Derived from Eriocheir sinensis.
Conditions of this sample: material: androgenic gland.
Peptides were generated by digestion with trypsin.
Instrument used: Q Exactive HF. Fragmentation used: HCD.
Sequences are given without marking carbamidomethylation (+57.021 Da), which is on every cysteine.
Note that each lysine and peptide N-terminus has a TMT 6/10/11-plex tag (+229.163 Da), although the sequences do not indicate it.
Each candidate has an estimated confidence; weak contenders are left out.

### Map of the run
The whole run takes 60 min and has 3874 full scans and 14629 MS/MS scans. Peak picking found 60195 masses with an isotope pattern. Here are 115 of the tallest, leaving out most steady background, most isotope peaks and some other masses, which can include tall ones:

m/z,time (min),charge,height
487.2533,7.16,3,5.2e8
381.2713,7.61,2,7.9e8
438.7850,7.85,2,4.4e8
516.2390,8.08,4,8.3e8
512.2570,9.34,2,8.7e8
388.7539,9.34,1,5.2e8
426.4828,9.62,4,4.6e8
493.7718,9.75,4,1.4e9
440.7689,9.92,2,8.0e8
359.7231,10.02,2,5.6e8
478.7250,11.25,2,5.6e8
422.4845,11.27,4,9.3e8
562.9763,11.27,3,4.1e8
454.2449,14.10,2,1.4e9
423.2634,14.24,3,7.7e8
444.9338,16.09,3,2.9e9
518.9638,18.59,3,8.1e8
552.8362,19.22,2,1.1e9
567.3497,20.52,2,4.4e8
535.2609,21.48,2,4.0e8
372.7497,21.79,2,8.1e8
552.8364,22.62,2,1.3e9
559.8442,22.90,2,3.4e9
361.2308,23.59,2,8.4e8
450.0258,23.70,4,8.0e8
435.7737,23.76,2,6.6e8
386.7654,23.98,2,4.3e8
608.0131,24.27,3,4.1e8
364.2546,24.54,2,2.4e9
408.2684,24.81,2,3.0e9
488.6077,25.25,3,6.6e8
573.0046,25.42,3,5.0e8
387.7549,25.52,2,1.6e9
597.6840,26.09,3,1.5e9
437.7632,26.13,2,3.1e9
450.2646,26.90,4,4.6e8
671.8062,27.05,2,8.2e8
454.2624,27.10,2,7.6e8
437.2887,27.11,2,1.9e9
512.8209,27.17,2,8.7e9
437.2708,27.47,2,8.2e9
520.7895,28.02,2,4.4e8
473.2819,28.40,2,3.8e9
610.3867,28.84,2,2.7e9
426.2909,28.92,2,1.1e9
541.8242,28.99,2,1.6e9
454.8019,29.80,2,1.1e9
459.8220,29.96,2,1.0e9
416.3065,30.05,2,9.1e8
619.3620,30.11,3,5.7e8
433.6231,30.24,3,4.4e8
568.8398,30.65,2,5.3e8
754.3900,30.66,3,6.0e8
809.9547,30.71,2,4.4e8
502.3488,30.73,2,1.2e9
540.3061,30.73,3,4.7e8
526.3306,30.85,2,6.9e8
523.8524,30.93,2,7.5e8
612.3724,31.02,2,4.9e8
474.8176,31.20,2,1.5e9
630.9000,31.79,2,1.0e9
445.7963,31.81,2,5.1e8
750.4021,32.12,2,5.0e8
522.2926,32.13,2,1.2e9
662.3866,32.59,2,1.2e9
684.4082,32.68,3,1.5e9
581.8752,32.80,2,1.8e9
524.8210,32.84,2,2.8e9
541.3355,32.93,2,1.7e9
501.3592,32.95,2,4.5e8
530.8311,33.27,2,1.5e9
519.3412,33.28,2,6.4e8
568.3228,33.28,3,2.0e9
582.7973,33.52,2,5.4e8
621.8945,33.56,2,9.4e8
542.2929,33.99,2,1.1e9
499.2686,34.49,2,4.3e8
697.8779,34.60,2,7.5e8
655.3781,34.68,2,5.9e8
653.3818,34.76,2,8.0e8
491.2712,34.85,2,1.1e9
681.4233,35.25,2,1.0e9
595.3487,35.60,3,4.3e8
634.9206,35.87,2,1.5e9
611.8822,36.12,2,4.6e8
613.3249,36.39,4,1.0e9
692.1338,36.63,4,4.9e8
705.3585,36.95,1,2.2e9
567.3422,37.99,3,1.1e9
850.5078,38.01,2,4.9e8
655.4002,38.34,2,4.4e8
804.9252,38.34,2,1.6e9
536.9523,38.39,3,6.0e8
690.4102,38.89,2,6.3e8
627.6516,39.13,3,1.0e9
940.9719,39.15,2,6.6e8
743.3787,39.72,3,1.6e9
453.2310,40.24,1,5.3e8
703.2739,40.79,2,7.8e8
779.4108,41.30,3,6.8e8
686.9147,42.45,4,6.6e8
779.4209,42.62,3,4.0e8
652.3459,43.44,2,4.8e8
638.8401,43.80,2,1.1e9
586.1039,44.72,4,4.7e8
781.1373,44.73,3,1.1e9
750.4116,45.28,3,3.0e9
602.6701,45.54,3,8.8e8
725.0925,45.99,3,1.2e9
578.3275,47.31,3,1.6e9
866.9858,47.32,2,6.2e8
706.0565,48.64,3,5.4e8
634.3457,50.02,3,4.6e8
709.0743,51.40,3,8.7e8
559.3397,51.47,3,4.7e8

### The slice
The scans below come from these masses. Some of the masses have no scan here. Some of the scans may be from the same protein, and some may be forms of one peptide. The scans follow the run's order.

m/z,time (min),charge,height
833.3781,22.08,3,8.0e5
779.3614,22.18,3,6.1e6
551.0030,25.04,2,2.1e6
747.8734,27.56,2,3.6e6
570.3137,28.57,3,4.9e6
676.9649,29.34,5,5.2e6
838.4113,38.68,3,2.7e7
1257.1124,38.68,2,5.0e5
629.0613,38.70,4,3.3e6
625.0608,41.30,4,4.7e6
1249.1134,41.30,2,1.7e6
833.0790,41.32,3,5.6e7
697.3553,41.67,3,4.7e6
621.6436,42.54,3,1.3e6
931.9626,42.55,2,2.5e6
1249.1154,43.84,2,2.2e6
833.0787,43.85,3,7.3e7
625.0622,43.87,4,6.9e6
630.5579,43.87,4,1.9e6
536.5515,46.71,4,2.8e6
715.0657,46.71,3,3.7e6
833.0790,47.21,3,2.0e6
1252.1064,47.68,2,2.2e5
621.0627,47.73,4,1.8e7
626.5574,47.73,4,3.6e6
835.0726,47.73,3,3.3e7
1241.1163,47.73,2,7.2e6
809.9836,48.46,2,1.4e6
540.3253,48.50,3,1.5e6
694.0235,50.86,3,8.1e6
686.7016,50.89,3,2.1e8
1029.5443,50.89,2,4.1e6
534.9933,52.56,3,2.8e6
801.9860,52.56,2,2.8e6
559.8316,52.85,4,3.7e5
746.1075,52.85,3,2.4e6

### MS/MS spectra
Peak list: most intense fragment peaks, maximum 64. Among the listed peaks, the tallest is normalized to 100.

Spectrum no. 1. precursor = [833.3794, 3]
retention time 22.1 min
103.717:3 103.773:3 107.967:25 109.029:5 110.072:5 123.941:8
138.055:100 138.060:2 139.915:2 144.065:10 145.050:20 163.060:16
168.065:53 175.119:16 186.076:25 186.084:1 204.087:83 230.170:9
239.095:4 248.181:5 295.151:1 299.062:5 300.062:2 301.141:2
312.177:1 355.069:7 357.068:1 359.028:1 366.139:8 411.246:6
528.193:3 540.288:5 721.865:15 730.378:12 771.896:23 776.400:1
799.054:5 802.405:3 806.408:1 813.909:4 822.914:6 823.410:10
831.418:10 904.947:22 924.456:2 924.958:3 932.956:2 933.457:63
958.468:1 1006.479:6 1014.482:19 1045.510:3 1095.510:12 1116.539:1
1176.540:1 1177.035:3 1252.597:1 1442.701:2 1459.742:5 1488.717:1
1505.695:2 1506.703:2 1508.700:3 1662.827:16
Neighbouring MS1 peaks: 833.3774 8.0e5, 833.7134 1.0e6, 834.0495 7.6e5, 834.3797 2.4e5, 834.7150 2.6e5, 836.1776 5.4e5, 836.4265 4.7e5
Proposed peptides:
1) N[+1038.3751]ASAFAEEVHR, fairly confident
Fragment assignments: y1 (175.119); y2 (312.177); y3 (411.246); y4 (540.288); y8 (958.468); y9 (1045.510); y10 (1116.539); y2-NH3 (295.151); oxonium HexNAc fragment (138.055); oxonium HexNAc fragment (144.065); oxonium HexNAc-2H2O (168.065); oxonium HexNAc-H2O (186.076); oxonium HexNAc (204.087); oxonium HexHexNAc (366.139); oxonium Hex2HexNAc (528.193); Y0++ (730.378); Y1+Fuc++ (904.947); Y2++ (933.457); Y2+Fuc++ (1006.479); Y3++ (1014.482); Y4++ (1095.510); Y5++ (1176.540); Y0 (1459.742); Y1 (1662.827); immonium H (110.072); whole tag (230.170); Y5++ M+1 (1177.035)

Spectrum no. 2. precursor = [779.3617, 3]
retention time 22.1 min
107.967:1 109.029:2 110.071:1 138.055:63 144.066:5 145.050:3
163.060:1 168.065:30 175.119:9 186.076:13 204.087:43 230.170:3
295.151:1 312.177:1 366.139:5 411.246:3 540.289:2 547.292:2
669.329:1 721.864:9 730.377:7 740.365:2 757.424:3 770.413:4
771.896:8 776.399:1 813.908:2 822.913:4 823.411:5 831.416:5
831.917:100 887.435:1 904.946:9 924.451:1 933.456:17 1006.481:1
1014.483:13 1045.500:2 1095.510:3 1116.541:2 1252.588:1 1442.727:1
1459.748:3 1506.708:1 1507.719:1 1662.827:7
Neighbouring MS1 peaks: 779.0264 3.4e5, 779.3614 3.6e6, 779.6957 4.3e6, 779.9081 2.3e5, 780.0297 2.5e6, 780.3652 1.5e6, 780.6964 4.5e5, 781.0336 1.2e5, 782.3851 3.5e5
Proposed peptides:
1) N[+876.3223]ASAFAEEVHR, fairly confident
Fragment assignments: y1 (175.119); y2 (312.177); y3 (411.246); y4 (540.289); y5 (669.329); y6 (740.365); y7 (887.435); y9 (1045.500); y10 (1116.541); y2-NH3 (295.151); oxonium HexNAc fragment (138.055); oxonium HexNAc fragment (144.066); oxonium HexNAc-2H2O (168.065); oxonium HexNAc-H2O (186.076); oxonium HexNAc (204.087); oxonium HexHexNAc (366.139); Y0++ (730.377); Y1++ (831.917); Y1+Fuc++ (904.946); Y2++ (933.456); Y2+Fuc++ (1006.481); Y3++ (1014.483); Y4++ (1095.510); Y0 (1459.748); Y1 (1662.827); immonium H (110.071); whole tag (230.170)

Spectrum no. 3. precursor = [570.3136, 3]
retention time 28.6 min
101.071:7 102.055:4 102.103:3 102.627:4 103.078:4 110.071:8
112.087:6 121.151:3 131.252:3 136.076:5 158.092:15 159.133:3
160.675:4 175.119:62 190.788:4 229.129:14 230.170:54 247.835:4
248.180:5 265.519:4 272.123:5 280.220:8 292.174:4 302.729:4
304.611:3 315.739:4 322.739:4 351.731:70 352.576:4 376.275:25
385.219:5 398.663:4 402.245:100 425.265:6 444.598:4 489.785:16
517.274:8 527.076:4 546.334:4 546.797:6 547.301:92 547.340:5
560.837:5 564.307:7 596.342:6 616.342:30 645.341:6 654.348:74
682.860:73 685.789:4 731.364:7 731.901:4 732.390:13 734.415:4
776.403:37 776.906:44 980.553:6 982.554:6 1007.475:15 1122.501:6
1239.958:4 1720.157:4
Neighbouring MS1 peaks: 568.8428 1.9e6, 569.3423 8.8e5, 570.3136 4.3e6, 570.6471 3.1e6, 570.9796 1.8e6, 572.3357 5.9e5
Proposed peptides:
1) KDFEDVDGVAR, confident
Fragment assignments: y1 (175.119); y4 (402.245); y5 (517.274); y6 (616.342); y7 (731.364); y9 (1007.475); y10 (1122.501); b2++ (351.731); b3++ (425.265); b4++ (489.785); b5++ (547.301); b7++ (654.348); b8++ (682.860); b9++ (732.390); y1-NH3 (158.092); y2-NH3 (229.129); y4-NH3 (385.219); b7-H2O++ (645.341); parent-H2O+++ (564.307); int. VDG (272.123); immonium E (102.055); immonium R-NH3 (112.087); whole tag (230.170)

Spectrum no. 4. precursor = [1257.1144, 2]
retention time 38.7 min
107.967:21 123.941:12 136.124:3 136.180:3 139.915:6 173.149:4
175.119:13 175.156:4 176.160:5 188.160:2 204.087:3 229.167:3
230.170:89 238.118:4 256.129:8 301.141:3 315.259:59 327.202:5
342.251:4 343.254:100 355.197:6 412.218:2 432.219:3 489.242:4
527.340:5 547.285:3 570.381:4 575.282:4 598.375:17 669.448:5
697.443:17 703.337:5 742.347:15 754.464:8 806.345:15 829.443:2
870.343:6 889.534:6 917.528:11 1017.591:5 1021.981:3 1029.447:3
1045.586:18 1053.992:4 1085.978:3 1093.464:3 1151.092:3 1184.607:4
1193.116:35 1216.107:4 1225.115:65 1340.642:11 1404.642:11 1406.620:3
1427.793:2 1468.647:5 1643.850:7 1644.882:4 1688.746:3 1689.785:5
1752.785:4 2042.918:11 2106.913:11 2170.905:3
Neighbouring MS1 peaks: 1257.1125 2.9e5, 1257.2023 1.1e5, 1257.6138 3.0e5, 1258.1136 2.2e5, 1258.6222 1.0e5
Proposed peptides:
1) IPSAVGYQPTLATDM[+15.9949]GSM[+15.9949]QER, confident
Fragment assignments: y1 (175.119); y3 (432.219); y7 (870.343); y13 (1468.647); b1 (343.254); b3 (527.340); b4 (598.375); b5 (697.443); b6 (754.464); b7 (917.528); b8 (1045.586); y7-CH4SO (806.345); y13-CH4SO (1404.642); y16-CH4SO (1752.785); a1 (315.259); a4 (570.381); a5 (669.448); a7 (889.534); a8 (1017.591); parent-CH4SO++ (1225.115); int. PSA-H2O (238.118); int. PSA (256.129); int. PSAV (355.197); int. PSAVG (412.218); int. PSAVGY (575.282); whole tag (230.170)

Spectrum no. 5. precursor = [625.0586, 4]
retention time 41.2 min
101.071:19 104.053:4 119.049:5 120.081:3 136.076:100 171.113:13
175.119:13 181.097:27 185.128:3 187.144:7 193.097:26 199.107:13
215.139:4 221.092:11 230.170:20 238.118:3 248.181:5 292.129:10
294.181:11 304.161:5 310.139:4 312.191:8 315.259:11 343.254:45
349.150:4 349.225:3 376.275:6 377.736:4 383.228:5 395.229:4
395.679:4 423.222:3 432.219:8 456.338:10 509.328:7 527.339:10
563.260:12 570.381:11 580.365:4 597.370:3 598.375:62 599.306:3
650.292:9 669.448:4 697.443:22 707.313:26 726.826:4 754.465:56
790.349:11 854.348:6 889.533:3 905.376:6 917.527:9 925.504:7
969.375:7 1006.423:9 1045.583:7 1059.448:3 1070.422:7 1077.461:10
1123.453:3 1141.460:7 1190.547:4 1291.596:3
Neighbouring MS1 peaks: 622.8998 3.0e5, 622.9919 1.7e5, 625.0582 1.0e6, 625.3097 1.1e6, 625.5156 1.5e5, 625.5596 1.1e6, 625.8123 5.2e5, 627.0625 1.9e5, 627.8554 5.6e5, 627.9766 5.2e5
Compared with scan 4, this peptide measures about 16.01 Da lighter. The peaks in common include that scan's b3, b4, b5, b6, b7, b8, y1 and y3. Shifted by that mass: that scan's y7 to 854.348.
Proposed peptides:
1) IPSAVGYQPTLATDM[+15.9949]GSMQER, confident
Fragment assignments: y1 (175.119); y2 (304.161); y3 (432.219); y4 (563.260); y5 (650.292); y6 (707.313); y7 (854.348); y8 (969.375); y9 (1070.422); y10 (1141.460); y13++ (726.826); b1 (343.254); b3 (527.339); b4 (598.375); b5 (697.443); b6 (754.465); b7 (917.527); b8 (1045.583); y7-CH4SO (790.349); y8-CH4SO (905.376); y9-CH4SO (1006.423); y10-CH4SO (1077.461); y10-H2O (1123.453); y11-CH4SO (1190.547); y12-CH4SO (1291.596); b3-H2O (509.328); b4-H2O (580.365); a1 (315.259); a4 (570.381); a5 (669.448); a7 (889.533); int. AV (171.113); int. PT-H2O (181.097); int. LA (185.128); int. TL-CO (187.144); int. GY-CO (193.097); int. PT (199.107); int. TL (215.139); int. GY (221.092); int. YQ (292.129); int. PTL-H2O (294.181); int. PTL (312.191); int. GYQ (349.150); int. PTLA (383.228); int. PTLATD (599.306); immonium Q (101.071); immonium M (104.053); immonium Y (136.076); whole tag (230.170)

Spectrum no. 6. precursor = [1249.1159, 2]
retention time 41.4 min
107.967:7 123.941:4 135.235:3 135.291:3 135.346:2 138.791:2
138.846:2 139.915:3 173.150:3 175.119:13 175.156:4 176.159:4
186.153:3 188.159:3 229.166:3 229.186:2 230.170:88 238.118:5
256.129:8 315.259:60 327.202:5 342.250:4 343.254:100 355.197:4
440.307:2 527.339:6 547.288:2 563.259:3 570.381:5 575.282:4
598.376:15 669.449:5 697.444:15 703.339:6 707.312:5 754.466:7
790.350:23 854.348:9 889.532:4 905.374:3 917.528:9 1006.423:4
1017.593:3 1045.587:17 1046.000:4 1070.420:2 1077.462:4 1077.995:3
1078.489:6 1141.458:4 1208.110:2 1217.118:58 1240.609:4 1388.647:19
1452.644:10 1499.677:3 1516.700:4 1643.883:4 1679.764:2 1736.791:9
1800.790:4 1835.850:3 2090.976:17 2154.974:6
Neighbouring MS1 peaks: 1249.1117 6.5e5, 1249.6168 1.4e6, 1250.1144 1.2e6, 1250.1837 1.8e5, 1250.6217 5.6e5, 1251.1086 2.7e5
The same neutral mass as scan 5, at another charge and at about the same time. Recurring here: scan 5's b7, b8, y1, y4, y6, y7, y9 and y10.
Proposed peptides:
1) IPSAVGYQPTLATDM[+15.9949]GSMQER, confident
Fragment assignments: y1 (175.119); y4 (563.259); y6 (707.312); y7 (854.348); y9 (1070.420); y10 (1141.458); y13 (1452.644); y16 (1800.790); y20 (2154.974); y20++ (1077.995); b1 (343.254); b2 (440.307); b3 (527.339); b4 (598.376); b5 (697.444); b6 (754.466); b7 (917.528); b8 (1045.587); b14 (1643.883); y7-CH4SO (790.350); y8-CH4SO (905.374); y9-CH4SO (1006.423); y10-CH4SO (1077.462); y13-CH4SO (1388.647); y14-CH4SO (1516.700); y15-CH4SO (1679.764); y16-CH4SO (1736.791); y17-CH4SO (1835.850); y20-CH4SO (2090.976); y20-CH4SO++ (1046.000); a1 (315.259); a4 (570.381); a5 (669.449); a7 (889.532); a8 (1017.593); parent-CH4SO++ (1217.118); parent-NH3++ (1240.609); int. PSA-H2O (238.118); int. PSA (256.129); int. PSAV (355.197); int. PSAVGY (575.282); whole tag (230.170); y20++ M+1 (1078.489)

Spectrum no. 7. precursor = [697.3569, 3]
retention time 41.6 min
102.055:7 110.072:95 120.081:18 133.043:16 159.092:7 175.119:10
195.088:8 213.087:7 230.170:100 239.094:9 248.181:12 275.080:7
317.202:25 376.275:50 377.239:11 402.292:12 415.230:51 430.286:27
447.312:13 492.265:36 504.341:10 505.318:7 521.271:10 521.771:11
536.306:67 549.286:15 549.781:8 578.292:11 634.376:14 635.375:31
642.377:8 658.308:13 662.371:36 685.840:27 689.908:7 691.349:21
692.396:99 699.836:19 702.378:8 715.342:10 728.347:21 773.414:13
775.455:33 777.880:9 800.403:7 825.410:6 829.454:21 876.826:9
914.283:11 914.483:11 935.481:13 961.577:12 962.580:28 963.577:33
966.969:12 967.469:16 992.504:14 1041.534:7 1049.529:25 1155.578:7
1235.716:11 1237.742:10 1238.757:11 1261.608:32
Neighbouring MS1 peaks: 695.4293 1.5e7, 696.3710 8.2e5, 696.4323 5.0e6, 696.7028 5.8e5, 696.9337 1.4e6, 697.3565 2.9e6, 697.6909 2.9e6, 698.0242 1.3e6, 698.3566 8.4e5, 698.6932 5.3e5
Proposed peptides:
1) FN[+0.9840]GLLCGGPDHGVCK, confident
Fragment assignments: y1 (376.275); y2 (536.306); y3 (635.375); y4 (692.396); y5 (829.454); y5++ (415.230); y7 (1041.534); y7++ (521.271); y8++ (549.781); y9 (1155.578); y9++ (578.292); y10++ (658.308); b1 (377.239); b2 (492.265); b3 (549.286); b4 (662.371); b5 (775.455); b6 (935.481); b7 (992.504); b8 (1049.529); b10 (1261.608); b11++ (699.836); b12++ (728.347); b13++ (777.880); a4 (634.376); parent-H2O+++ (691.349); int. HG (195.088); int. PD (213.087); int. CGG (275.080); immonium H (110.072); immonium F (120.081); immonium C(cam) (133.043); whole tag (230.170); y7++ M+1 (521.771)

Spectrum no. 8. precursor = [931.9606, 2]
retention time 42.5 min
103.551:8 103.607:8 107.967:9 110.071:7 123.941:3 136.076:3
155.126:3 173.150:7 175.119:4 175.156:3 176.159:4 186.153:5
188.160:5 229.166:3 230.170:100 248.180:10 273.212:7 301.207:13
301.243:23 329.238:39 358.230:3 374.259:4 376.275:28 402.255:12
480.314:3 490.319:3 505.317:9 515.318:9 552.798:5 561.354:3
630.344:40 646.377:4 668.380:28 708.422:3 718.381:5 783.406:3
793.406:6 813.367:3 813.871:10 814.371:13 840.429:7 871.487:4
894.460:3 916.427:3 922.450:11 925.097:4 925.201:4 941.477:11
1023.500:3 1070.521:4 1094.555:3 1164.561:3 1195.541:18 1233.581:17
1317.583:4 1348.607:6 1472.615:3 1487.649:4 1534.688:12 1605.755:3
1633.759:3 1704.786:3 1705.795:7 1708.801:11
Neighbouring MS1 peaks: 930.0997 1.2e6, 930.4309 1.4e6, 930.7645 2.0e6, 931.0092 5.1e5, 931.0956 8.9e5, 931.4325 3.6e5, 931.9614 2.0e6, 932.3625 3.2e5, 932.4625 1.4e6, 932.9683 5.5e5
Proposed peptides:
1) VWDYETGDYEK, confident
Fragment assignments: y1 (376.275); y2 (505.317); y3 (668.380); y4 (783.406); y5 (840.429); y6 (941.477); y7 (1070.521); y8 (1233.581); y9 (1348.607); y10 (1534.688); b1 (329.238); b2 (515.318); b3 (630.344); b4 (793.406); b5 (922.450); b6 (1023.500); b8 (1195.541); b10 (1487.649); a1 (301.243); a5 (894.460); immonium Y (136.076); whole tag (230.170)

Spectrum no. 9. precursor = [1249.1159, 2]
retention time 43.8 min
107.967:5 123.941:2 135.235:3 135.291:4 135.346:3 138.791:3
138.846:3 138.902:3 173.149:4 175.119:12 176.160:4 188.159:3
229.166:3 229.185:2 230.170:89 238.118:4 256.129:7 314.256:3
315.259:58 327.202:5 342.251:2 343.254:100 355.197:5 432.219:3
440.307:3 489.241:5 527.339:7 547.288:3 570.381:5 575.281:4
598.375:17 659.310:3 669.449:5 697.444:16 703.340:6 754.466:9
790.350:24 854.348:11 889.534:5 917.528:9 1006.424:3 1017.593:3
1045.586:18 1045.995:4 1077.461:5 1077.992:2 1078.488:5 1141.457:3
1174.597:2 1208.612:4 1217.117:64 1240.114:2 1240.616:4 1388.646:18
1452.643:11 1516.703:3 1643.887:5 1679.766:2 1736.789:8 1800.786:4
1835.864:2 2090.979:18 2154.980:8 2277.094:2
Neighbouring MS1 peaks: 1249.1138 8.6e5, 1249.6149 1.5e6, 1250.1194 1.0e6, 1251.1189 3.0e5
The same precursor as scan 6, but 2 min later. A modification may sit on another residue here, which would move the fragments between the two sites. Shared peaks include that scan's b14, y1, y7, y10, y13, y16, y20 and y20++.
Proposed peptides:
1) IPSAVGYQPTLATDMGSM[+15.9949]QER, tentative
2) IPSAVGYQPTLATDM[+15.9949]GSMQER, tentative
Localization is not certain.
Fragment assignments (top candidate): y1 (175.119); y3 (432.219); y7 (854.348); y10 (1141.457); y13 (1452.643); y16 (1800.786); y20 (2154.980); y20++ (1077.992); b1 (343.254); b2 (440.307); b3 (527.339); b4 (598.375); b5 (697.444); b6 (754.466); b7 (917.528); b8 (1045.586); b14 (1643.887); y6-CH4SO (659.310); y7-CH4SO (790.350); y9-CH4SO (1006.424); y10-CH4SO (1077.461); y13-CH4SO (1388.646); y14-CH4SO (1516.703); y15-CH4SO (1679.766); y16-CH4SO (1736.789); y17-CH4SO (1835.864); y20-CH4SO (2090.979); y20-CH4SO++ (1045.995); a1 (315.259); a4 (570.381); a5 (669.449); a7 (889.534); a8 (1017.593); parent-CH4SO++ (1217.117); parent-H2O++ (1240.114); int. PSA-H2O (238.118); int. PSA (256.129); int. PSAV (355.197); int. PSAVGY (575.281); whole tag (230.170); y20++ M+1 (1078.488); parent-H2O++ M+1 (1240.616)

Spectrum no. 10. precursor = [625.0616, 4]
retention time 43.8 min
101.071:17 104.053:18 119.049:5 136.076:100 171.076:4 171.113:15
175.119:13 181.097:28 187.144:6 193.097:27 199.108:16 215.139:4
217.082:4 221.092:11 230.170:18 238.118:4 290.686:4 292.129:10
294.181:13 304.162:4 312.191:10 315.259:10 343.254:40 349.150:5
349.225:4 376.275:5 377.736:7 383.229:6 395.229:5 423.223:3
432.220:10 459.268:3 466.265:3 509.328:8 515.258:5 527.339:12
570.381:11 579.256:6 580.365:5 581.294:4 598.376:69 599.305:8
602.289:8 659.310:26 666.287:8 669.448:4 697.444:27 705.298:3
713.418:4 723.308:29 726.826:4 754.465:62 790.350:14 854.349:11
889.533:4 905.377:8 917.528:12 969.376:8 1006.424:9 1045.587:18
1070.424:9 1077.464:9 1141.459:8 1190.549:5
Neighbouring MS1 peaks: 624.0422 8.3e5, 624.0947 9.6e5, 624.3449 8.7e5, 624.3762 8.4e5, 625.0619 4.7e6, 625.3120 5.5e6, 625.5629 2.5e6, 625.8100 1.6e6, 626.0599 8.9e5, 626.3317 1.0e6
Same neutral mass as scan 6, at another charge, but 2 min later. A modification may sit on another residue here, which would move the fragments between the two sites. Shared peaks include that scan's b5, b6, b7, b8, y1, y7, y9 and y10.
Proposed peptides:
1) IPSAVGYQPTLATDMGSM[+15.9949]QER, confident
Fragment assignments: y1 (175.119); y2 (304.162); y3 (432.220); y4 (579.256); y5 (666.287); y6 (723.308); y7 (854.349); y8 (969.376); y9 (1070.424); y10 (1141.459); y13++ (726.826); b1 (343.254); b3 (527.339); b4 (598.376); b5 (697.444); b6 (754.465); b7 (917.528); b8 (1045.587); y4-CH4SO (515.258); y5-CH4SO (602.289); y6-CH4SO (659.310); y6-H2O (705.298); y7-CH4SO (790.350); y8-CH4SO (905.377); y9-CH4SO (1006.424); y10-CH4SO (1077.464); y11-CH4SO (1190.549); b3-H2O (509.328); b4-H2O (580.365); a1 (315.259); a4 (570.381); a5 (669.448); a7 (889.533); int. AV (171.113); int. PT-H2O (181.097); int. TL-CO (187.144); int. GY-CO (193.097); int. PT (199.108); int. TL (215.139); int. TD (217.082); int. GY (221.092); int. YQ (292.129); int. PTL-H2O (294.181); int. PTL (312.191); int. GYQ (349.150); int. PTLA (383.229); int. PTLATD (599.305); immonium Q (101.071); immonium M (104.053); immonium Y (136.076); whole tag (230.170)

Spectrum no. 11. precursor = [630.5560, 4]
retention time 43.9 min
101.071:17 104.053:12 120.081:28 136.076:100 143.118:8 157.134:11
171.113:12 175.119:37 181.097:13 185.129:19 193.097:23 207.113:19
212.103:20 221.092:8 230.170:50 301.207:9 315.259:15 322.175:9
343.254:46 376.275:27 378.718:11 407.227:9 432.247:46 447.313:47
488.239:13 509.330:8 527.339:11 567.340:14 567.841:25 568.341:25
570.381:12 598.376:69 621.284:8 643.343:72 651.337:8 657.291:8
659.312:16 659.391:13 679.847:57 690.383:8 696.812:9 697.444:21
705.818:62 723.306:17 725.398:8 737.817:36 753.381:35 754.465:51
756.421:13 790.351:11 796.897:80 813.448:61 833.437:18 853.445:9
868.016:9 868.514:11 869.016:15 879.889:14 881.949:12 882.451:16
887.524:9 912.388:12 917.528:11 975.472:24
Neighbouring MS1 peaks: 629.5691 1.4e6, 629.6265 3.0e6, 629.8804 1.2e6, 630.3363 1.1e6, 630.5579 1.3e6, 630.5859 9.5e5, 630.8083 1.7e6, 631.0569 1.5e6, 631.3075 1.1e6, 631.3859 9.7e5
Proposed peptides:
1) IPSAVGYQPTLATDMGSM[+15.9949]QER + a sodium ion in place of a proton (+21.982 Da) (site open), doubtful
Fragment assignments: y1 (175.119); y6 (723.306); y13++ (737.817); b1 (343.254); b3 (527.339); b4 (598.376); b5 (697.444); b6 (754.465); b7 (917.528); y6-CH4SO (659.312); y7-CH4SO (790.351); y13-CH4SO++ (705.818); b3-H2O (509.330); a1 (315.259); a4 (570.381); int. PTLATD[+21.9819] (621.284); immonium Q (101.071); immonium M (104.053); immonium Y (136.076); whole tag (230.170)

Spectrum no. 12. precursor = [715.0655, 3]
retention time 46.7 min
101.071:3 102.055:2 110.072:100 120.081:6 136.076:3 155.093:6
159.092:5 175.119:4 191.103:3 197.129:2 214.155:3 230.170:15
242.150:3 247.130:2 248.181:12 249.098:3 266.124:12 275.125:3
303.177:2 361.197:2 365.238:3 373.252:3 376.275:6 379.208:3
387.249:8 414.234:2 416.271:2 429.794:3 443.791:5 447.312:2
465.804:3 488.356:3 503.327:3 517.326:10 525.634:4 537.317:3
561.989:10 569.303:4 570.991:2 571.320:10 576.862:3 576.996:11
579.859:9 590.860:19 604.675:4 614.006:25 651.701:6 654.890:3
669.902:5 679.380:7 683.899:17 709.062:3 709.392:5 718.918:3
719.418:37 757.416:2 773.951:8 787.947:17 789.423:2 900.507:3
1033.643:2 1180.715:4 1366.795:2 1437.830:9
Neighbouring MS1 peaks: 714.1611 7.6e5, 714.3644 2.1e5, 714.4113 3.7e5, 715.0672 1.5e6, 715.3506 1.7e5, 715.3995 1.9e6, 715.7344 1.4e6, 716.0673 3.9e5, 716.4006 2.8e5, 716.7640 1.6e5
Proposed peptides:
1) KGELFFWAHHQLTA, confident
Fragment assignments: y2 (191.103); y5 (569.303); b3++ (387.249); b4++ (443.791); b5 (1033.643); b5++ (517.326); b6 (1180.715); b6++ (590.860); b7 (1366.795); b7++ (683.899); b8 (1437.830); b8++ (719.418); b9++ (787.947); y4-H2O (414.234); parent-H2O+++ (709.062); parent-NH3+++ (709.392); int. QL-CO (214.155); int. QL (242.150); int. HH-CO (247.130); int. HQ (266.124); int. HH (275.125); int. HQL (379.208); immonium Q (101.071); immonium E (102.055); immonium H (110.072); immonium F (120.081); immonium W (159.092); whole tag (230.170)

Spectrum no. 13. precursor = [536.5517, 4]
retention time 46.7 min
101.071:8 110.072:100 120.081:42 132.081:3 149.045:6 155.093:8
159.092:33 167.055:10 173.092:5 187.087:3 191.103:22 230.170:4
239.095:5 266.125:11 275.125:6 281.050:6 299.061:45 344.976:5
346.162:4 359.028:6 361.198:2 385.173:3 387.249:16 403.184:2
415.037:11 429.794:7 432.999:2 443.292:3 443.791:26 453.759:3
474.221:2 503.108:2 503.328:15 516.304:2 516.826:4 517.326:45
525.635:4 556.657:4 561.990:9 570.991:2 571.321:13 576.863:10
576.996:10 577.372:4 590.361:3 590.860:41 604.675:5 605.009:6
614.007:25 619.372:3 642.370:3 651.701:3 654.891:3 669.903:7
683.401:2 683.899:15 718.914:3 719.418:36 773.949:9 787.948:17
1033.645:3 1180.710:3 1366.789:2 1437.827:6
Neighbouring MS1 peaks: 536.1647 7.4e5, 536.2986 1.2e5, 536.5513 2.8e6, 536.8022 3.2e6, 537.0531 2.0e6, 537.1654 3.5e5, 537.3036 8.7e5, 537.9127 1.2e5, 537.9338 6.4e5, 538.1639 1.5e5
The same neutral mass as scan 12, in a different charge state and at about the same time. Recurring here: that scan's b6, b6++, b7, b7++, b8, b8++, b9++ and y2.
Proposed peptides:
1) KGELFFWAHHQLTA, confident
Fragment assignments: y2 (191.103); b3++ (387.249); b4++ (443.791); b5 (1033.645); b5++ (517.326); b6 (1180.710); b6++ (590.860); b7 (1366.789); b7++ (683.899); b8 (1437.827); b8++ (719.418); b9++ (787.948); b9+++ (525.635); b10+++ (571.321); b11+++ (614.007); b12+++ (651.701); y2-H2O (173.092); int. HQ (266.125); int. HH (275.125); int. AHH (346.162); int. HHQ (403.184); int. AHHQ (474.221); immonium Q (101.071); immonium H (110.072); immonium F (120.081); immonium W (159.092); whole tag (230.170)

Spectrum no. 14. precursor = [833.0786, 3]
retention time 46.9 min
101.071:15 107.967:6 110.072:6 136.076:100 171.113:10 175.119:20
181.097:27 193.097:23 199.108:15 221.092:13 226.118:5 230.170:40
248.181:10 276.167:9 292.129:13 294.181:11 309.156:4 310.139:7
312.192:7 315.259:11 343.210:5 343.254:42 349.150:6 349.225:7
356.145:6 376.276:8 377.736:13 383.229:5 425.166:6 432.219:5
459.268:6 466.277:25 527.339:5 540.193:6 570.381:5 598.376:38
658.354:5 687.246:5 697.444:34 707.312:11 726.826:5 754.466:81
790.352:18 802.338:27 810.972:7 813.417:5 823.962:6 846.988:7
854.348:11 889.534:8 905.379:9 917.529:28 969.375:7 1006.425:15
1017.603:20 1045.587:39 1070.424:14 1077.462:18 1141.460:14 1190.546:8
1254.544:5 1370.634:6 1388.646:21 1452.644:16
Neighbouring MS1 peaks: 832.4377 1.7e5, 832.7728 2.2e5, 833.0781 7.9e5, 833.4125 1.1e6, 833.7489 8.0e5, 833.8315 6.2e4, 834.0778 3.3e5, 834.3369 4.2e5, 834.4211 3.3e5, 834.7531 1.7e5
The same neutral mass as scan 6, at another charge, but 6 min later. Recurring here: that scan's b7, b8, y1, y6, y7, y9, y10 and y13.
Proposed peptides:
1) IPSAVGYQPTLATDM[+15.9949]GSMQER, fairly confident
2) IPSAVGYQPTLATDMGSM[+15.9949]QER, doubtful
Localization is not certain.
Fragment assignments (top candidate): y1 (175.119); y3 (432.219); y6 (707.312); y7 (854.348); y8 (969.375); y9 (1070.424); y10 (1141.460); y11 (1254.544); y13 (1452.644); y13++ (726.826); b1 (343.254); b3 (527.339); b4 (598.376); b5 (697.444); b6 (754.466); b7 (917.529); b8 (1045.587); y7-CH4SO (790.352); y8-CH4SO (905.379); y9-CH4SO (1006.425); y10-CH4SO (1077.462); y11-CH4SO (1190.546); y13-CH4SO (1388.646); a1 (315.259); a4 (570.381); a7 (889.534); int. AV (171.113); int. PT-H2O (181.097); int. GY-CO (193.097); int. PT (199.108); int. GY (221.092); int. QP (226.118); int. YQ (292.129); int. PTL-H2O (294.181); int. PTL (312.192); int. GYQ (349.150); int. PTLA (383.229); immonium Q (101.071); immonium Y (136.076); whole tag (230.170)

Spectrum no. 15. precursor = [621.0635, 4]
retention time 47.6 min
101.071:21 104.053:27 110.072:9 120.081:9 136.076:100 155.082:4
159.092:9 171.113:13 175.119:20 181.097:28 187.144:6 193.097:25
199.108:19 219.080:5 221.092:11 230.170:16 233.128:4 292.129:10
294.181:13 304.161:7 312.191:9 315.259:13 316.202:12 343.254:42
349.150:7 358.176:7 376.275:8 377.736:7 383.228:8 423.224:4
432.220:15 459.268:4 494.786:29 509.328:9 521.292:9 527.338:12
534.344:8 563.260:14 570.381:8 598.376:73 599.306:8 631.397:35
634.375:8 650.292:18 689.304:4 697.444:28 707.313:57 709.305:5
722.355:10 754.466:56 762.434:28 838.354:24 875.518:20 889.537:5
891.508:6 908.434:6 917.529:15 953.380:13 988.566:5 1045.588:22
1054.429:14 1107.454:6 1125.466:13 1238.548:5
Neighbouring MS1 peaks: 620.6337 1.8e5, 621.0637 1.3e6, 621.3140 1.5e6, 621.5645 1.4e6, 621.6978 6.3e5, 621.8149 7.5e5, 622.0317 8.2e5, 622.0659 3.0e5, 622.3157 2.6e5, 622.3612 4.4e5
Compared with scan 5, the neutral mass is about 15.98 Da lighter. The peaks in common include that scan's b7, b8, y1, y2, y3, y4, y5 and y6. Shifted by that mass: that scan's y7 to 838.354, y8 to 953.380, y9 to 1054.429, y10 to 1125.466.
Proposed peptides:
1) IPSAVGYQPTLATDMGSMQER, confident
Fragment assignments: y1 (175.119); y2 (304.161); y3 (432.220); y4 (563.260); y5 (650.292); y6 (707.313); y7 (838.354); y8 (953.380); y9 (1054.429); y10 (1125.466); y11 (1238.548); b1 (343.254); b3 (527.338); b4 (598.376); b5 (697.444); b6 (754.466); b7 (917.529); b8 (1045.588); y6-H2O (689.304); y10-H2O (1107.454); b3-H2O (509.328); a1 (315.259); a4 (570.381); a7 (889.537); int. AV (171.113); int. PT-H2O (181.097); int. GY-CO (193.097); int. PT (199.108); int. SM (219.080); int. GY (221.092); int. YQ (292.129); int. PTL-H2O (294.181); int. PTL (312.191); int. GYQ (349.150); int. PTLA (383.228); int. PTLATD (599.306); immonium Q (101.071); immonium M (104.053); immonium Y (136.076); whole tag (230.170)

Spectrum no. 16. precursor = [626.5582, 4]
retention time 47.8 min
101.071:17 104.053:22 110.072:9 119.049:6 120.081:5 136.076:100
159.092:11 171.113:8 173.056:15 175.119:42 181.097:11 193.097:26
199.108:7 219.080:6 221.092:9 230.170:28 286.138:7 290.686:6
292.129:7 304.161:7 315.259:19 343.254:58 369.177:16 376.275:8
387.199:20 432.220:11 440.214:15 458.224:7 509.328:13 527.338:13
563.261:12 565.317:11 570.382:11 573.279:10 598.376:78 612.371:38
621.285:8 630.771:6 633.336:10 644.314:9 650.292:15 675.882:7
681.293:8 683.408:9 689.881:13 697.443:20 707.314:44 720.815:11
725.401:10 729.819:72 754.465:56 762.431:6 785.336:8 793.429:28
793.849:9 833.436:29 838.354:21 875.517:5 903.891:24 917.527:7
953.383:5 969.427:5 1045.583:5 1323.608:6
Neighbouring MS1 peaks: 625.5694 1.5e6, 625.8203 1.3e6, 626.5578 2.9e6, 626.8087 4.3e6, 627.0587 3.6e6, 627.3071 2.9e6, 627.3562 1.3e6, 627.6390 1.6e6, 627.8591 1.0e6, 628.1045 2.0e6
Relative to scan 15, the neutral mass is about 21.98 Da heavier. The peaks in common include that scan's b8, y1, y2, y3, y4, y5, y6 and y7.
Proposed peptides:
1) IPSAVGYQPTLATDMGSMQER with a sodium ion in place of a proton (+21.982 Da) (unlocalised), fairly confident
Fragment assignments: y1 (175.119); y2 (304.161); y3 (432.220); y4 (563.261); y5 (650.292); y6 (707.314); y7 (838.354); y11++ (630.771); y12++ (681.293); y13++ (729.819); y14++ (793.849); y16++ (903.891); b1 (343.254); b3 (527.338); b4 (598.376); b5 (697.443); b6 (754.465); b7 (917.527); b8 (1045.583); y13-H2O++ (720.815); y14-NH3++ (785.336); b3-H2O (509.328); a1 (315.259); a4 (570.382); int. AV (171.113); int. PT-H2O (181.097); int. GY-CO (193.097); int. PT (199.108); int. SM (219.080); int. GY (221.092); int. YQ (292.129); int. PTLATD[+21.9819] (621.285); immonium Q (101.071); immonium M (104.053); immonium Y (136.076); whole tag (230.170)

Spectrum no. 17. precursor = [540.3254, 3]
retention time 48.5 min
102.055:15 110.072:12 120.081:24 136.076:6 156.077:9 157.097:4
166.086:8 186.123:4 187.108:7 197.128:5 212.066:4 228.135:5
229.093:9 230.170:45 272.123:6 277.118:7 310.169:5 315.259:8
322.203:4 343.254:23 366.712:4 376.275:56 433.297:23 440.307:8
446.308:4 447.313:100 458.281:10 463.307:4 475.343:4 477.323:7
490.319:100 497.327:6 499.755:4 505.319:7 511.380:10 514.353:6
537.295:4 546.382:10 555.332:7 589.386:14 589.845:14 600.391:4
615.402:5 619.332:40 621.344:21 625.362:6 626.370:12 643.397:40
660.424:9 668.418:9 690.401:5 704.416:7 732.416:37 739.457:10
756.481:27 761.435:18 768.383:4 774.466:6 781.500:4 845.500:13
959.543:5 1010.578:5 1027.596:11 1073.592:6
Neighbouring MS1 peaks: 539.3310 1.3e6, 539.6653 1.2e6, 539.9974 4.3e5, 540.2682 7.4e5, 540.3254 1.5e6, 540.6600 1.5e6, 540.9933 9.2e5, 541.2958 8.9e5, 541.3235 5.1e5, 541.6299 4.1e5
Proposed peptides:
1) IM[+15.9949]ELINNVAK, confident
Fragment assignments: y1 (376.275); y2 (447.313); y3 (546.382); y4 (660.424); y5 (774.466); b1 (343.254); b3 (619.332); b4 (732.416); b5 (845.500); b6 (959.543); b7 (1073.592); y4-NH3 (643.397); y4-NH3++ (322.203); b3-CH4SO (555.332); b4-CH4SO (668.418); b5-CH4SO (781.500); a1 (315.259); a4 (704.416); immonium E (102.055); whole tag (230.170)

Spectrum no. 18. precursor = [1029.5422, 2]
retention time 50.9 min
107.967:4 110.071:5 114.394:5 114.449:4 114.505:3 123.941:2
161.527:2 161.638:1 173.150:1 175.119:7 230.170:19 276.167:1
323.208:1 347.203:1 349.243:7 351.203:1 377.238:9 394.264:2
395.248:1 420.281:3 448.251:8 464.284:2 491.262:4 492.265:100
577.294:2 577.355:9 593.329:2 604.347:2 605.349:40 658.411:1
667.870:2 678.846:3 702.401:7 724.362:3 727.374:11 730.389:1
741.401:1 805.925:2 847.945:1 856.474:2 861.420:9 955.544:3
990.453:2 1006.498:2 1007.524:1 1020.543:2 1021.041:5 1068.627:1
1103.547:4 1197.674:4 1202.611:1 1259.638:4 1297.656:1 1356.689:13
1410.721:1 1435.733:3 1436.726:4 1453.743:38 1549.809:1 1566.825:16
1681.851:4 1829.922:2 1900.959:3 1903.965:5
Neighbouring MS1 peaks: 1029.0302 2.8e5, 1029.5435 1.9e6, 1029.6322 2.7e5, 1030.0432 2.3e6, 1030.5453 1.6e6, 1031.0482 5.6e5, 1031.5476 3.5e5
Proposed peptides:
1) FDLPPGVLEHFETATR, confident
Fragment assignments: y1 (175.119); y2 (276.167); y3 (347.203); y4 (448.251); y5 (577.294); y6 (724.362); y7 (861.420); y9 (1103.547); y10 (1202.611); y11 (1259.638); y12 (1356.689); y12++ (678.846); y13 (1453.743); y13++ (727.374); y14 (1566.825); y15 (1681.851); b1 (377.238); b2 (492.265); b3 (605.349); b4 (702.401); b6 (856.474); b7 (955.544); b8 (1068.627); b9 (1197.674); b10++ (667.870); b11++ (741.401); b12++ (805.925); y13-H2O (1435.733); y13-NH3 (1436.726); y14-NH3 (1549.809); a1 (349.243); a3 (577.355); parent-H2O++ (1020.543); parent-NH3++ (1021.041); int. PPGV (351.203); int. PPGVL (464.284); int. PPGVLE (593.329); immonium H (110.071); whole tag (230.170)

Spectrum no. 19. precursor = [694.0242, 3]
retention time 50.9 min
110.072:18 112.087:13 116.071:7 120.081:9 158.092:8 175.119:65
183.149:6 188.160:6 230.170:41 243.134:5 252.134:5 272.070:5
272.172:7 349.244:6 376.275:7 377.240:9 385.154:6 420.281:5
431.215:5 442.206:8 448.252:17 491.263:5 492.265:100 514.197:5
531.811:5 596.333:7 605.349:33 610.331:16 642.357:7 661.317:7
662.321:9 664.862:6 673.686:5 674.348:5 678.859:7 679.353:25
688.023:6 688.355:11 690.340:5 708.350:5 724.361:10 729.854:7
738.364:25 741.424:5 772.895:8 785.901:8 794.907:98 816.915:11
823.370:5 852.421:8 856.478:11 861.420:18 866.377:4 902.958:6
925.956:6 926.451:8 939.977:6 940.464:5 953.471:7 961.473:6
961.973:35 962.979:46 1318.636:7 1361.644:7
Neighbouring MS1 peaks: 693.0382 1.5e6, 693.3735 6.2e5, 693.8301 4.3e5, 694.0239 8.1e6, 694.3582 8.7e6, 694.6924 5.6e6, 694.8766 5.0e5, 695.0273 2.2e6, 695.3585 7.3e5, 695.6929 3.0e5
Compared with scan 18, the neutral mass is about 21.98 Da heavier. Shared peaks include scan 18's b1, b2, b3, b6, y1, y4, y6 and y7. Moved by the same mass, divided by the ion's charge: scan 18's b10++ to 678.859, b12++ to 816.915, y13++ to 738.364.
Proposed peptides:
1) FDLPPGVLEHFETATR with a sodium ion in place of a proton (+21.982 Da); the site is not settled, fairly confident
Fragment assignments: y1 (175.119); y4 (448.252); y6 (724.361); y7 (861.420); y7++ (431.215); y13++ (738.364); y14++ (794.907); y15++ (852.421); b1 (377.240); b2 (492.265); b3 (605.349); b6 (856.478); b10++ (678.859); b12++ (816.915); b14++ (902.958); y1-NH3 (158.092); y12-NH3 (1361.644); y13-NH3++ (729.854); y14-H2O++ (785.901); a1 (349.244); parent-H2O+++ (688.023); parent-NH3+++ (688.355); int. PPG (252.134); immonium H (110.072); immonium R-NH3 (112.087); immonium F (120.081); whole tag (230.170)

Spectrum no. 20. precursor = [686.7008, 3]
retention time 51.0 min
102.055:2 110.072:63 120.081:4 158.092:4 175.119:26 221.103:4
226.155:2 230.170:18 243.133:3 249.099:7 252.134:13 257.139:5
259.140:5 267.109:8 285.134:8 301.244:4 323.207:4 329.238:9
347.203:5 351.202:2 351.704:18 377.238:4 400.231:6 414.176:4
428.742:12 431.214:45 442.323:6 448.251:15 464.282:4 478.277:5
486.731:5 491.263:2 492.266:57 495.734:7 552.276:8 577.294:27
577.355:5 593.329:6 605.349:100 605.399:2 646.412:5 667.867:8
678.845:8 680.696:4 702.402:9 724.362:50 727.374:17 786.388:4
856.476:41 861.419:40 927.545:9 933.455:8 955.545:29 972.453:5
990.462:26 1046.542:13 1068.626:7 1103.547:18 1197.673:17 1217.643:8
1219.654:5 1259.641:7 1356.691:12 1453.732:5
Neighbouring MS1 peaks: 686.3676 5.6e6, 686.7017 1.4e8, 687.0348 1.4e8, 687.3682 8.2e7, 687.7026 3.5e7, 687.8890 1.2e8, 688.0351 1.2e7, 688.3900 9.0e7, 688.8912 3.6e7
The same neutral mass as scan 18, at another charge and at about the same time. The peaks in common include that scan's y6, y7, y9, y11, y12, y12++, y13 and y13++.
Proposed peptides:
1) FDLPPGVLEHFETATR, confident
Fragment assignments: y1 (175.119); y3 (347.203); y4 (448.251); y5 (577.294); y6 (724.362); y7 (861.419); y7++ (431.214); y8 (990.462); y8++ (495.734); y9 (1103.547); y9++ (552.276); y11 (1259.641); y12 (1356.691); y12++ (678.845); y13 (1453.732); y13++ (727.374); b1 (377.238); b2 (492.266); b3 (605.349); b4 (702.402); b6 (856.476); b7 (955.545); b8 (1068.626); b9 (1197.673); b10++ (667.867); y1-NH3 (158.092); y2-NH3 (259.140); y8-H2O (972.453); y8-H2O++ (486.731); a3 (577.355); a7 (927.545); parent-H2O+++ (680.696); int. LE (243.133); int. EH-H2O (249.099); int. PPG (252.134); int. HF-CO (257.139); int. EH (267.109); int. HF (285.134); int. PPGV (351.202); int. EHF (414.176); int. PPGVLE (593.329); immonium E (102.055); immonium H (110.072); immonium F (120.081); whole tag (230.170)

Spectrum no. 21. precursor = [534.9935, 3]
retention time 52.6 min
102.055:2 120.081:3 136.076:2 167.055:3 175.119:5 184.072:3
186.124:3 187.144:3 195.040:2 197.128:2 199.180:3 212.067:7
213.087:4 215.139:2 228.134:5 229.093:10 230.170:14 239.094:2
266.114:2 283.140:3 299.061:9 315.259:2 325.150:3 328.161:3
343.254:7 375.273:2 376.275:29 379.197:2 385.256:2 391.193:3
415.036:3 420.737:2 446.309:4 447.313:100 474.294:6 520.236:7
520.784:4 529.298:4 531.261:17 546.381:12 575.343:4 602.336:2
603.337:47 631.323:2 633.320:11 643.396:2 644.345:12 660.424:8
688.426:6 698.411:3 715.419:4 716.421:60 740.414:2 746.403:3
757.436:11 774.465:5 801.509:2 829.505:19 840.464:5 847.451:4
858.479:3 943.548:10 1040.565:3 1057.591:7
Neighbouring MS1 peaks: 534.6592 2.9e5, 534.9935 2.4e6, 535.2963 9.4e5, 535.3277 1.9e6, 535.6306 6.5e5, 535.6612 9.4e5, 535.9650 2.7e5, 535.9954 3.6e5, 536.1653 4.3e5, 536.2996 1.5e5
Relative to scan 17, this peptide measures about 16.00 Da lighter. Shared peaks include that scan's b1, y1, y2, y3, y4 and y5. Shifted by that mass: that scan's b3 to 603.337, b4 to 716.421, b5 to 829.505, b6 to 943.548, b7 to 1057.591.
Proposed peptides:
1) IMELINNVAK, confident
Fragment assignments: y1 (376.275); y2 (447.313); y3 (546.381); y4 (660.424); y5 (774.465); b1 (343.254); b2 (474.294); b3 (603.337); b4 (716.421); b5 (829.505); b6 (943.548); b7 (1057.591); y4-NH3 (643.396); y5-NH3 (757.436); b4-H2O (698.411); b7-NH3 (1040.565); a1 (315.259); a3 (575.343); a4 (688.426); a5 (801.509); int. IN (228.134); int. NN (229.093); int. NNV (328.161); immonium E (102.055); whole tag (230.170)

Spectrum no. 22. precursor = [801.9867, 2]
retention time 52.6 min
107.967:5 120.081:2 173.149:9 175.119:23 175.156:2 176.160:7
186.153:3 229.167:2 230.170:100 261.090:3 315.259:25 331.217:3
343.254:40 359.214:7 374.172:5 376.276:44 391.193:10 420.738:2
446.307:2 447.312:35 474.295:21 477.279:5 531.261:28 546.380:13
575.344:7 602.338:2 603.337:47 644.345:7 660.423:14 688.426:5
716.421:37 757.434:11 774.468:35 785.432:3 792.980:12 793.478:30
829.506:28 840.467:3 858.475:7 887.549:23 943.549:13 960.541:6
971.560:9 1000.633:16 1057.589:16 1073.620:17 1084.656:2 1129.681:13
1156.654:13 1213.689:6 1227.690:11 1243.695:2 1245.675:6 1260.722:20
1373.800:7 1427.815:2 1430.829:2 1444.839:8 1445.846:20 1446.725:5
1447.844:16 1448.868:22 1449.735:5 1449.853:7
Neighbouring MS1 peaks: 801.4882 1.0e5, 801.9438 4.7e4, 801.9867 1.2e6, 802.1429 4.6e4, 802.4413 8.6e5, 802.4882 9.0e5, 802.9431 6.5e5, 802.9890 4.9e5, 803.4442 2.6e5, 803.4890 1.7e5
The same neutral mass as scan 21, in a different charge state and at about the same time. Recurring here: scan 21's b5, b6, b7, y1, y2, y3, y4 and y5.
Proposed peptides:
1) IMELINNVAK, confident
Fragment assignments: y1 (376.276); y2 (447.312); y3 (546.380); y4 (660.423); y5 (774.468); y6 (887.549); y7 (1000.633); y8 (1129.681); y9 (1260.722); b1 (343.254); b2 (474.295); b3 (603.337); b4 (716.421); b5 (829.506); b6 (943.549); b7 (1057.589); b8 (1156.654); b9 (1227.690); y5-NH3 (757.434); y9-NH3 (1243.695); a1 (315.259); a3 (575.344); a4 (688.426); parent-H2O++ (792.980); parent-NH3++ (793.478); int. ME (261.090); int. MEL (374.172); whole tag (230.170)

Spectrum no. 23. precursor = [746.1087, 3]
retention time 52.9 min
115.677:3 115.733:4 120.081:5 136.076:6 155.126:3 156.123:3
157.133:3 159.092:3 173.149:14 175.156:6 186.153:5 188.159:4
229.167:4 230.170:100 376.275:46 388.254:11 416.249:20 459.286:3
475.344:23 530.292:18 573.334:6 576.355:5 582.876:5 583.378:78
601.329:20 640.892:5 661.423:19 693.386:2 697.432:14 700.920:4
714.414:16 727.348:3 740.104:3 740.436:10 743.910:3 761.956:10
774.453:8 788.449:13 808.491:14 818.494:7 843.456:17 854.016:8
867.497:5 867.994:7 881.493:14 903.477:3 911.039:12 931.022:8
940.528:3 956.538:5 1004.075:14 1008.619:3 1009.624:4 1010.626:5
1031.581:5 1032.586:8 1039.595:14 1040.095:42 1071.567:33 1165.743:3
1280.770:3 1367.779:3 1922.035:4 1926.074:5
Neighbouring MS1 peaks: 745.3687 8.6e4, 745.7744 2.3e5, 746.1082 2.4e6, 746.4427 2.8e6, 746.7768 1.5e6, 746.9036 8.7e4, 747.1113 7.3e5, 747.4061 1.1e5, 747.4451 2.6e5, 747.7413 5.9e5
Proposed peptides:
1) WNAIELDKFWVK, confident
Fragment assignments: y1 (376.275); y2 (475.344); y3 (661.423); y4 (808.491); y5 (1165.743); y5++ (583.378); y6 (1280.770); y6++ (640.892); y7++ (697.432); y8++ (761.956); y9++ (818.494); y10++ (854.016); y11++ (911.039); b1 (416.249); b2 (530.292); b3 (601.329); b4 (714.414); b5 (843.456); b6 (956.538); b7 (1071.567); b9++ (788.449); b10++ (881.493); b11++ (931.022); a1 (388.254); a3 (573.334); parent-H2O+++ (740.104); parent-NH3+++ (740.436); immonium F (120.081); immonium W (159.092); whole tag (230.170)

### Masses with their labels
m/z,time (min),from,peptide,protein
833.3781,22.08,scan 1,N[+1038.3751]ASAFAEEVHR,Integrin beta (A0A0G3BIA0)
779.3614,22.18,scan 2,N[+876.3223]ASAFAEEVHR,Integrin beta (A0A0G3BIA0)
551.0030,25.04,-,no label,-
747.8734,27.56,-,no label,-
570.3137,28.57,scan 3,KDFEDVDGVAR,Hemocyanin subunit 1 (A0A8K1X2Y2)
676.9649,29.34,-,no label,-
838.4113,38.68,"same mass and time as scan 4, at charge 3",IPSAVGYQPTLATDM[+15.9949]GSM[+15.9949]QER,ATPase
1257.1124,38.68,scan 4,IPSAVGYQPTLATDM[+15.9949]GSM[+15.9949]QER,ATPase
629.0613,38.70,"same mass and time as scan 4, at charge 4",IPSAVGYQPTLATDM[+15.9949]GSM[+15.9949]QER,ATPase
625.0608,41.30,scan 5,IPSAVGYQPTLATDM[+15.9949]GSMQER,ATPase
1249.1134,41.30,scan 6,IPSAVGYQPTLATDM[+15.9949]GSMQER,ATPase
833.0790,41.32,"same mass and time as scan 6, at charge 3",IPSAVGYQPTLATDM[+15.9949]GSMQER,ATPase
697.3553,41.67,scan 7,FN[+0.9840]GLLCGGPDHGVCK,Integrin beta (A0A0G3BIA0)
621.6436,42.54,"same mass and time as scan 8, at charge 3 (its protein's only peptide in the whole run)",VWDYETGDYEK,Lis1 (rests on one peptide)
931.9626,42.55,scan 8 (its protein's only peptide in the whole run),VWDYETGDYEK,Lis1 (rests on one peptide)
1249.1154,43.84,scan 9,IPSAVGYQPTLATDMGSM[+15.9949]QER (site uncertain),ATPase
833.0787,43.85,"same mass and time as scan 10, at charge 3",IPSAVGYQPTLATDMGSM[+15.9949]QER,ATPase
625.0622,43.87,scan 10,IPSAVGYQPTLATDMGSM[+15.9949]QER,ATPase
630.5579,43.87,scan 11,IPSAVGYQPTLATDMGSM[+15.9949]QER + a sodium ion in place of a proton (+21.982 Da) (site open) (only a guess),"ATPase, if the peptide is right"
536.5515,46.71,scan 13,KGELFFWAHHQLTA,Hemocyanin subunit 1 (A0A8K1X2Y2)
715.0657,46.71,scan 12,KGELFFWAHHQLTA,Hemocyanin subunit 1 (A0A8K1X2Y2)
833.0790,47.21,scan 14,IPSAVGYQPTLATDM[+15.9949]GSMQER (site uncertain),ATPase
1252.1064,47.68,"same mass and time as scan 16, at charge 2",IPSAVGYQPTLATDMGSMQER + a sodium ion in place of a proton (+21.982 Da) (site open),ATPase
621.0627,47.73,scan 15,IPSAVGYQPTLATDMGSMQER,ATPase
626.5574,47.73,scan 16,"IPSAVGYQPTLATDMGSMQER, carrying a sodium ion in place of a proton (+21.982 Da) at an undetermined site",ATPase
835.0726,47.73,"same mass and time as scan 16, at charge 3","IPSAVGYQPTLATDMGSMQER, carrying a sodium ion in place of a proton (+21.982 Da) at an undetermined site",ATPase
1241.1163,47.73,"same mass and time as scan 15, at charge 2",IPSAVGYQPTLATDMGSMQER,ATPase
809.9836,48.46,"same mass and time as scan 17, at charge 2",IM[+15.9949]ELINNVAK,ATPase
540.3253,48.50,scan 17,IM[+15.9949]ELINNVAK,ATPase
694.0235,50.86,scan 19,"FDLPPGVLEHFETATR and a sodium ion in place of a proton (+21.982 Da), position not fixed by the fragments",Hemocyanin subunit 6 (K4EJG5)
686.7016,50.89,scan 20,FDLPPGVLEHFETATR,Hemocyanin subunit 6 (K4EJG5)
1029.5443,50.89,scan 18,FDLPPGVLEHFETATR,Hemocyanin subunit 6 (K4EJG5)
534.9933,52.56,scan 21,IMELINNVAK,ATPase
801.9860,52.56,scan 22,IMELINNVAK,ATPase
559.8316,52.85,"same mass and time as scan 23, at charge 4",WNAIELDKFWVK,Hemocyanin subunit 6 (K4EJG5)
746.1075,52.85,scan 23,WNAIELDKFWVK,Hemocyanin subunit 6 (K4EJG5)

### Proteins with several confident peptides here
- Scans 1, 2 and 7: 2 peptides of Integrin beta (A0A0G3BIA0, Eriocheir sinensis). These scans cover residues 239-249 and 581-595 of its 818 residues.
- Scans 3, 12 and 13: 2 peptides of Hemocyanin subunit 1 (A0A8K1X2Y2, Eriocheir sinensis). These scans cover residues 214-227 and 273-283 of its 649 residues.
- Scans 4, 5, 6, 9, 10, 14, 15, 16, 17, 21 and 22: 2 peptides of ATP synthase subunit beta (ATPase, A0AAF0Z413, Eriocheir sinensis). These scans cover residues 213-222 and 322-342 of its 525 residues. Scan 11 may belong here too.
- Scans 18, 19, 20 and 23: 2 peptides of Hemocyanin subunit 6 (K4EJG5, Eriocheir sinensis). These scans cover residues 396-411 and 535-546 of its 688 residues.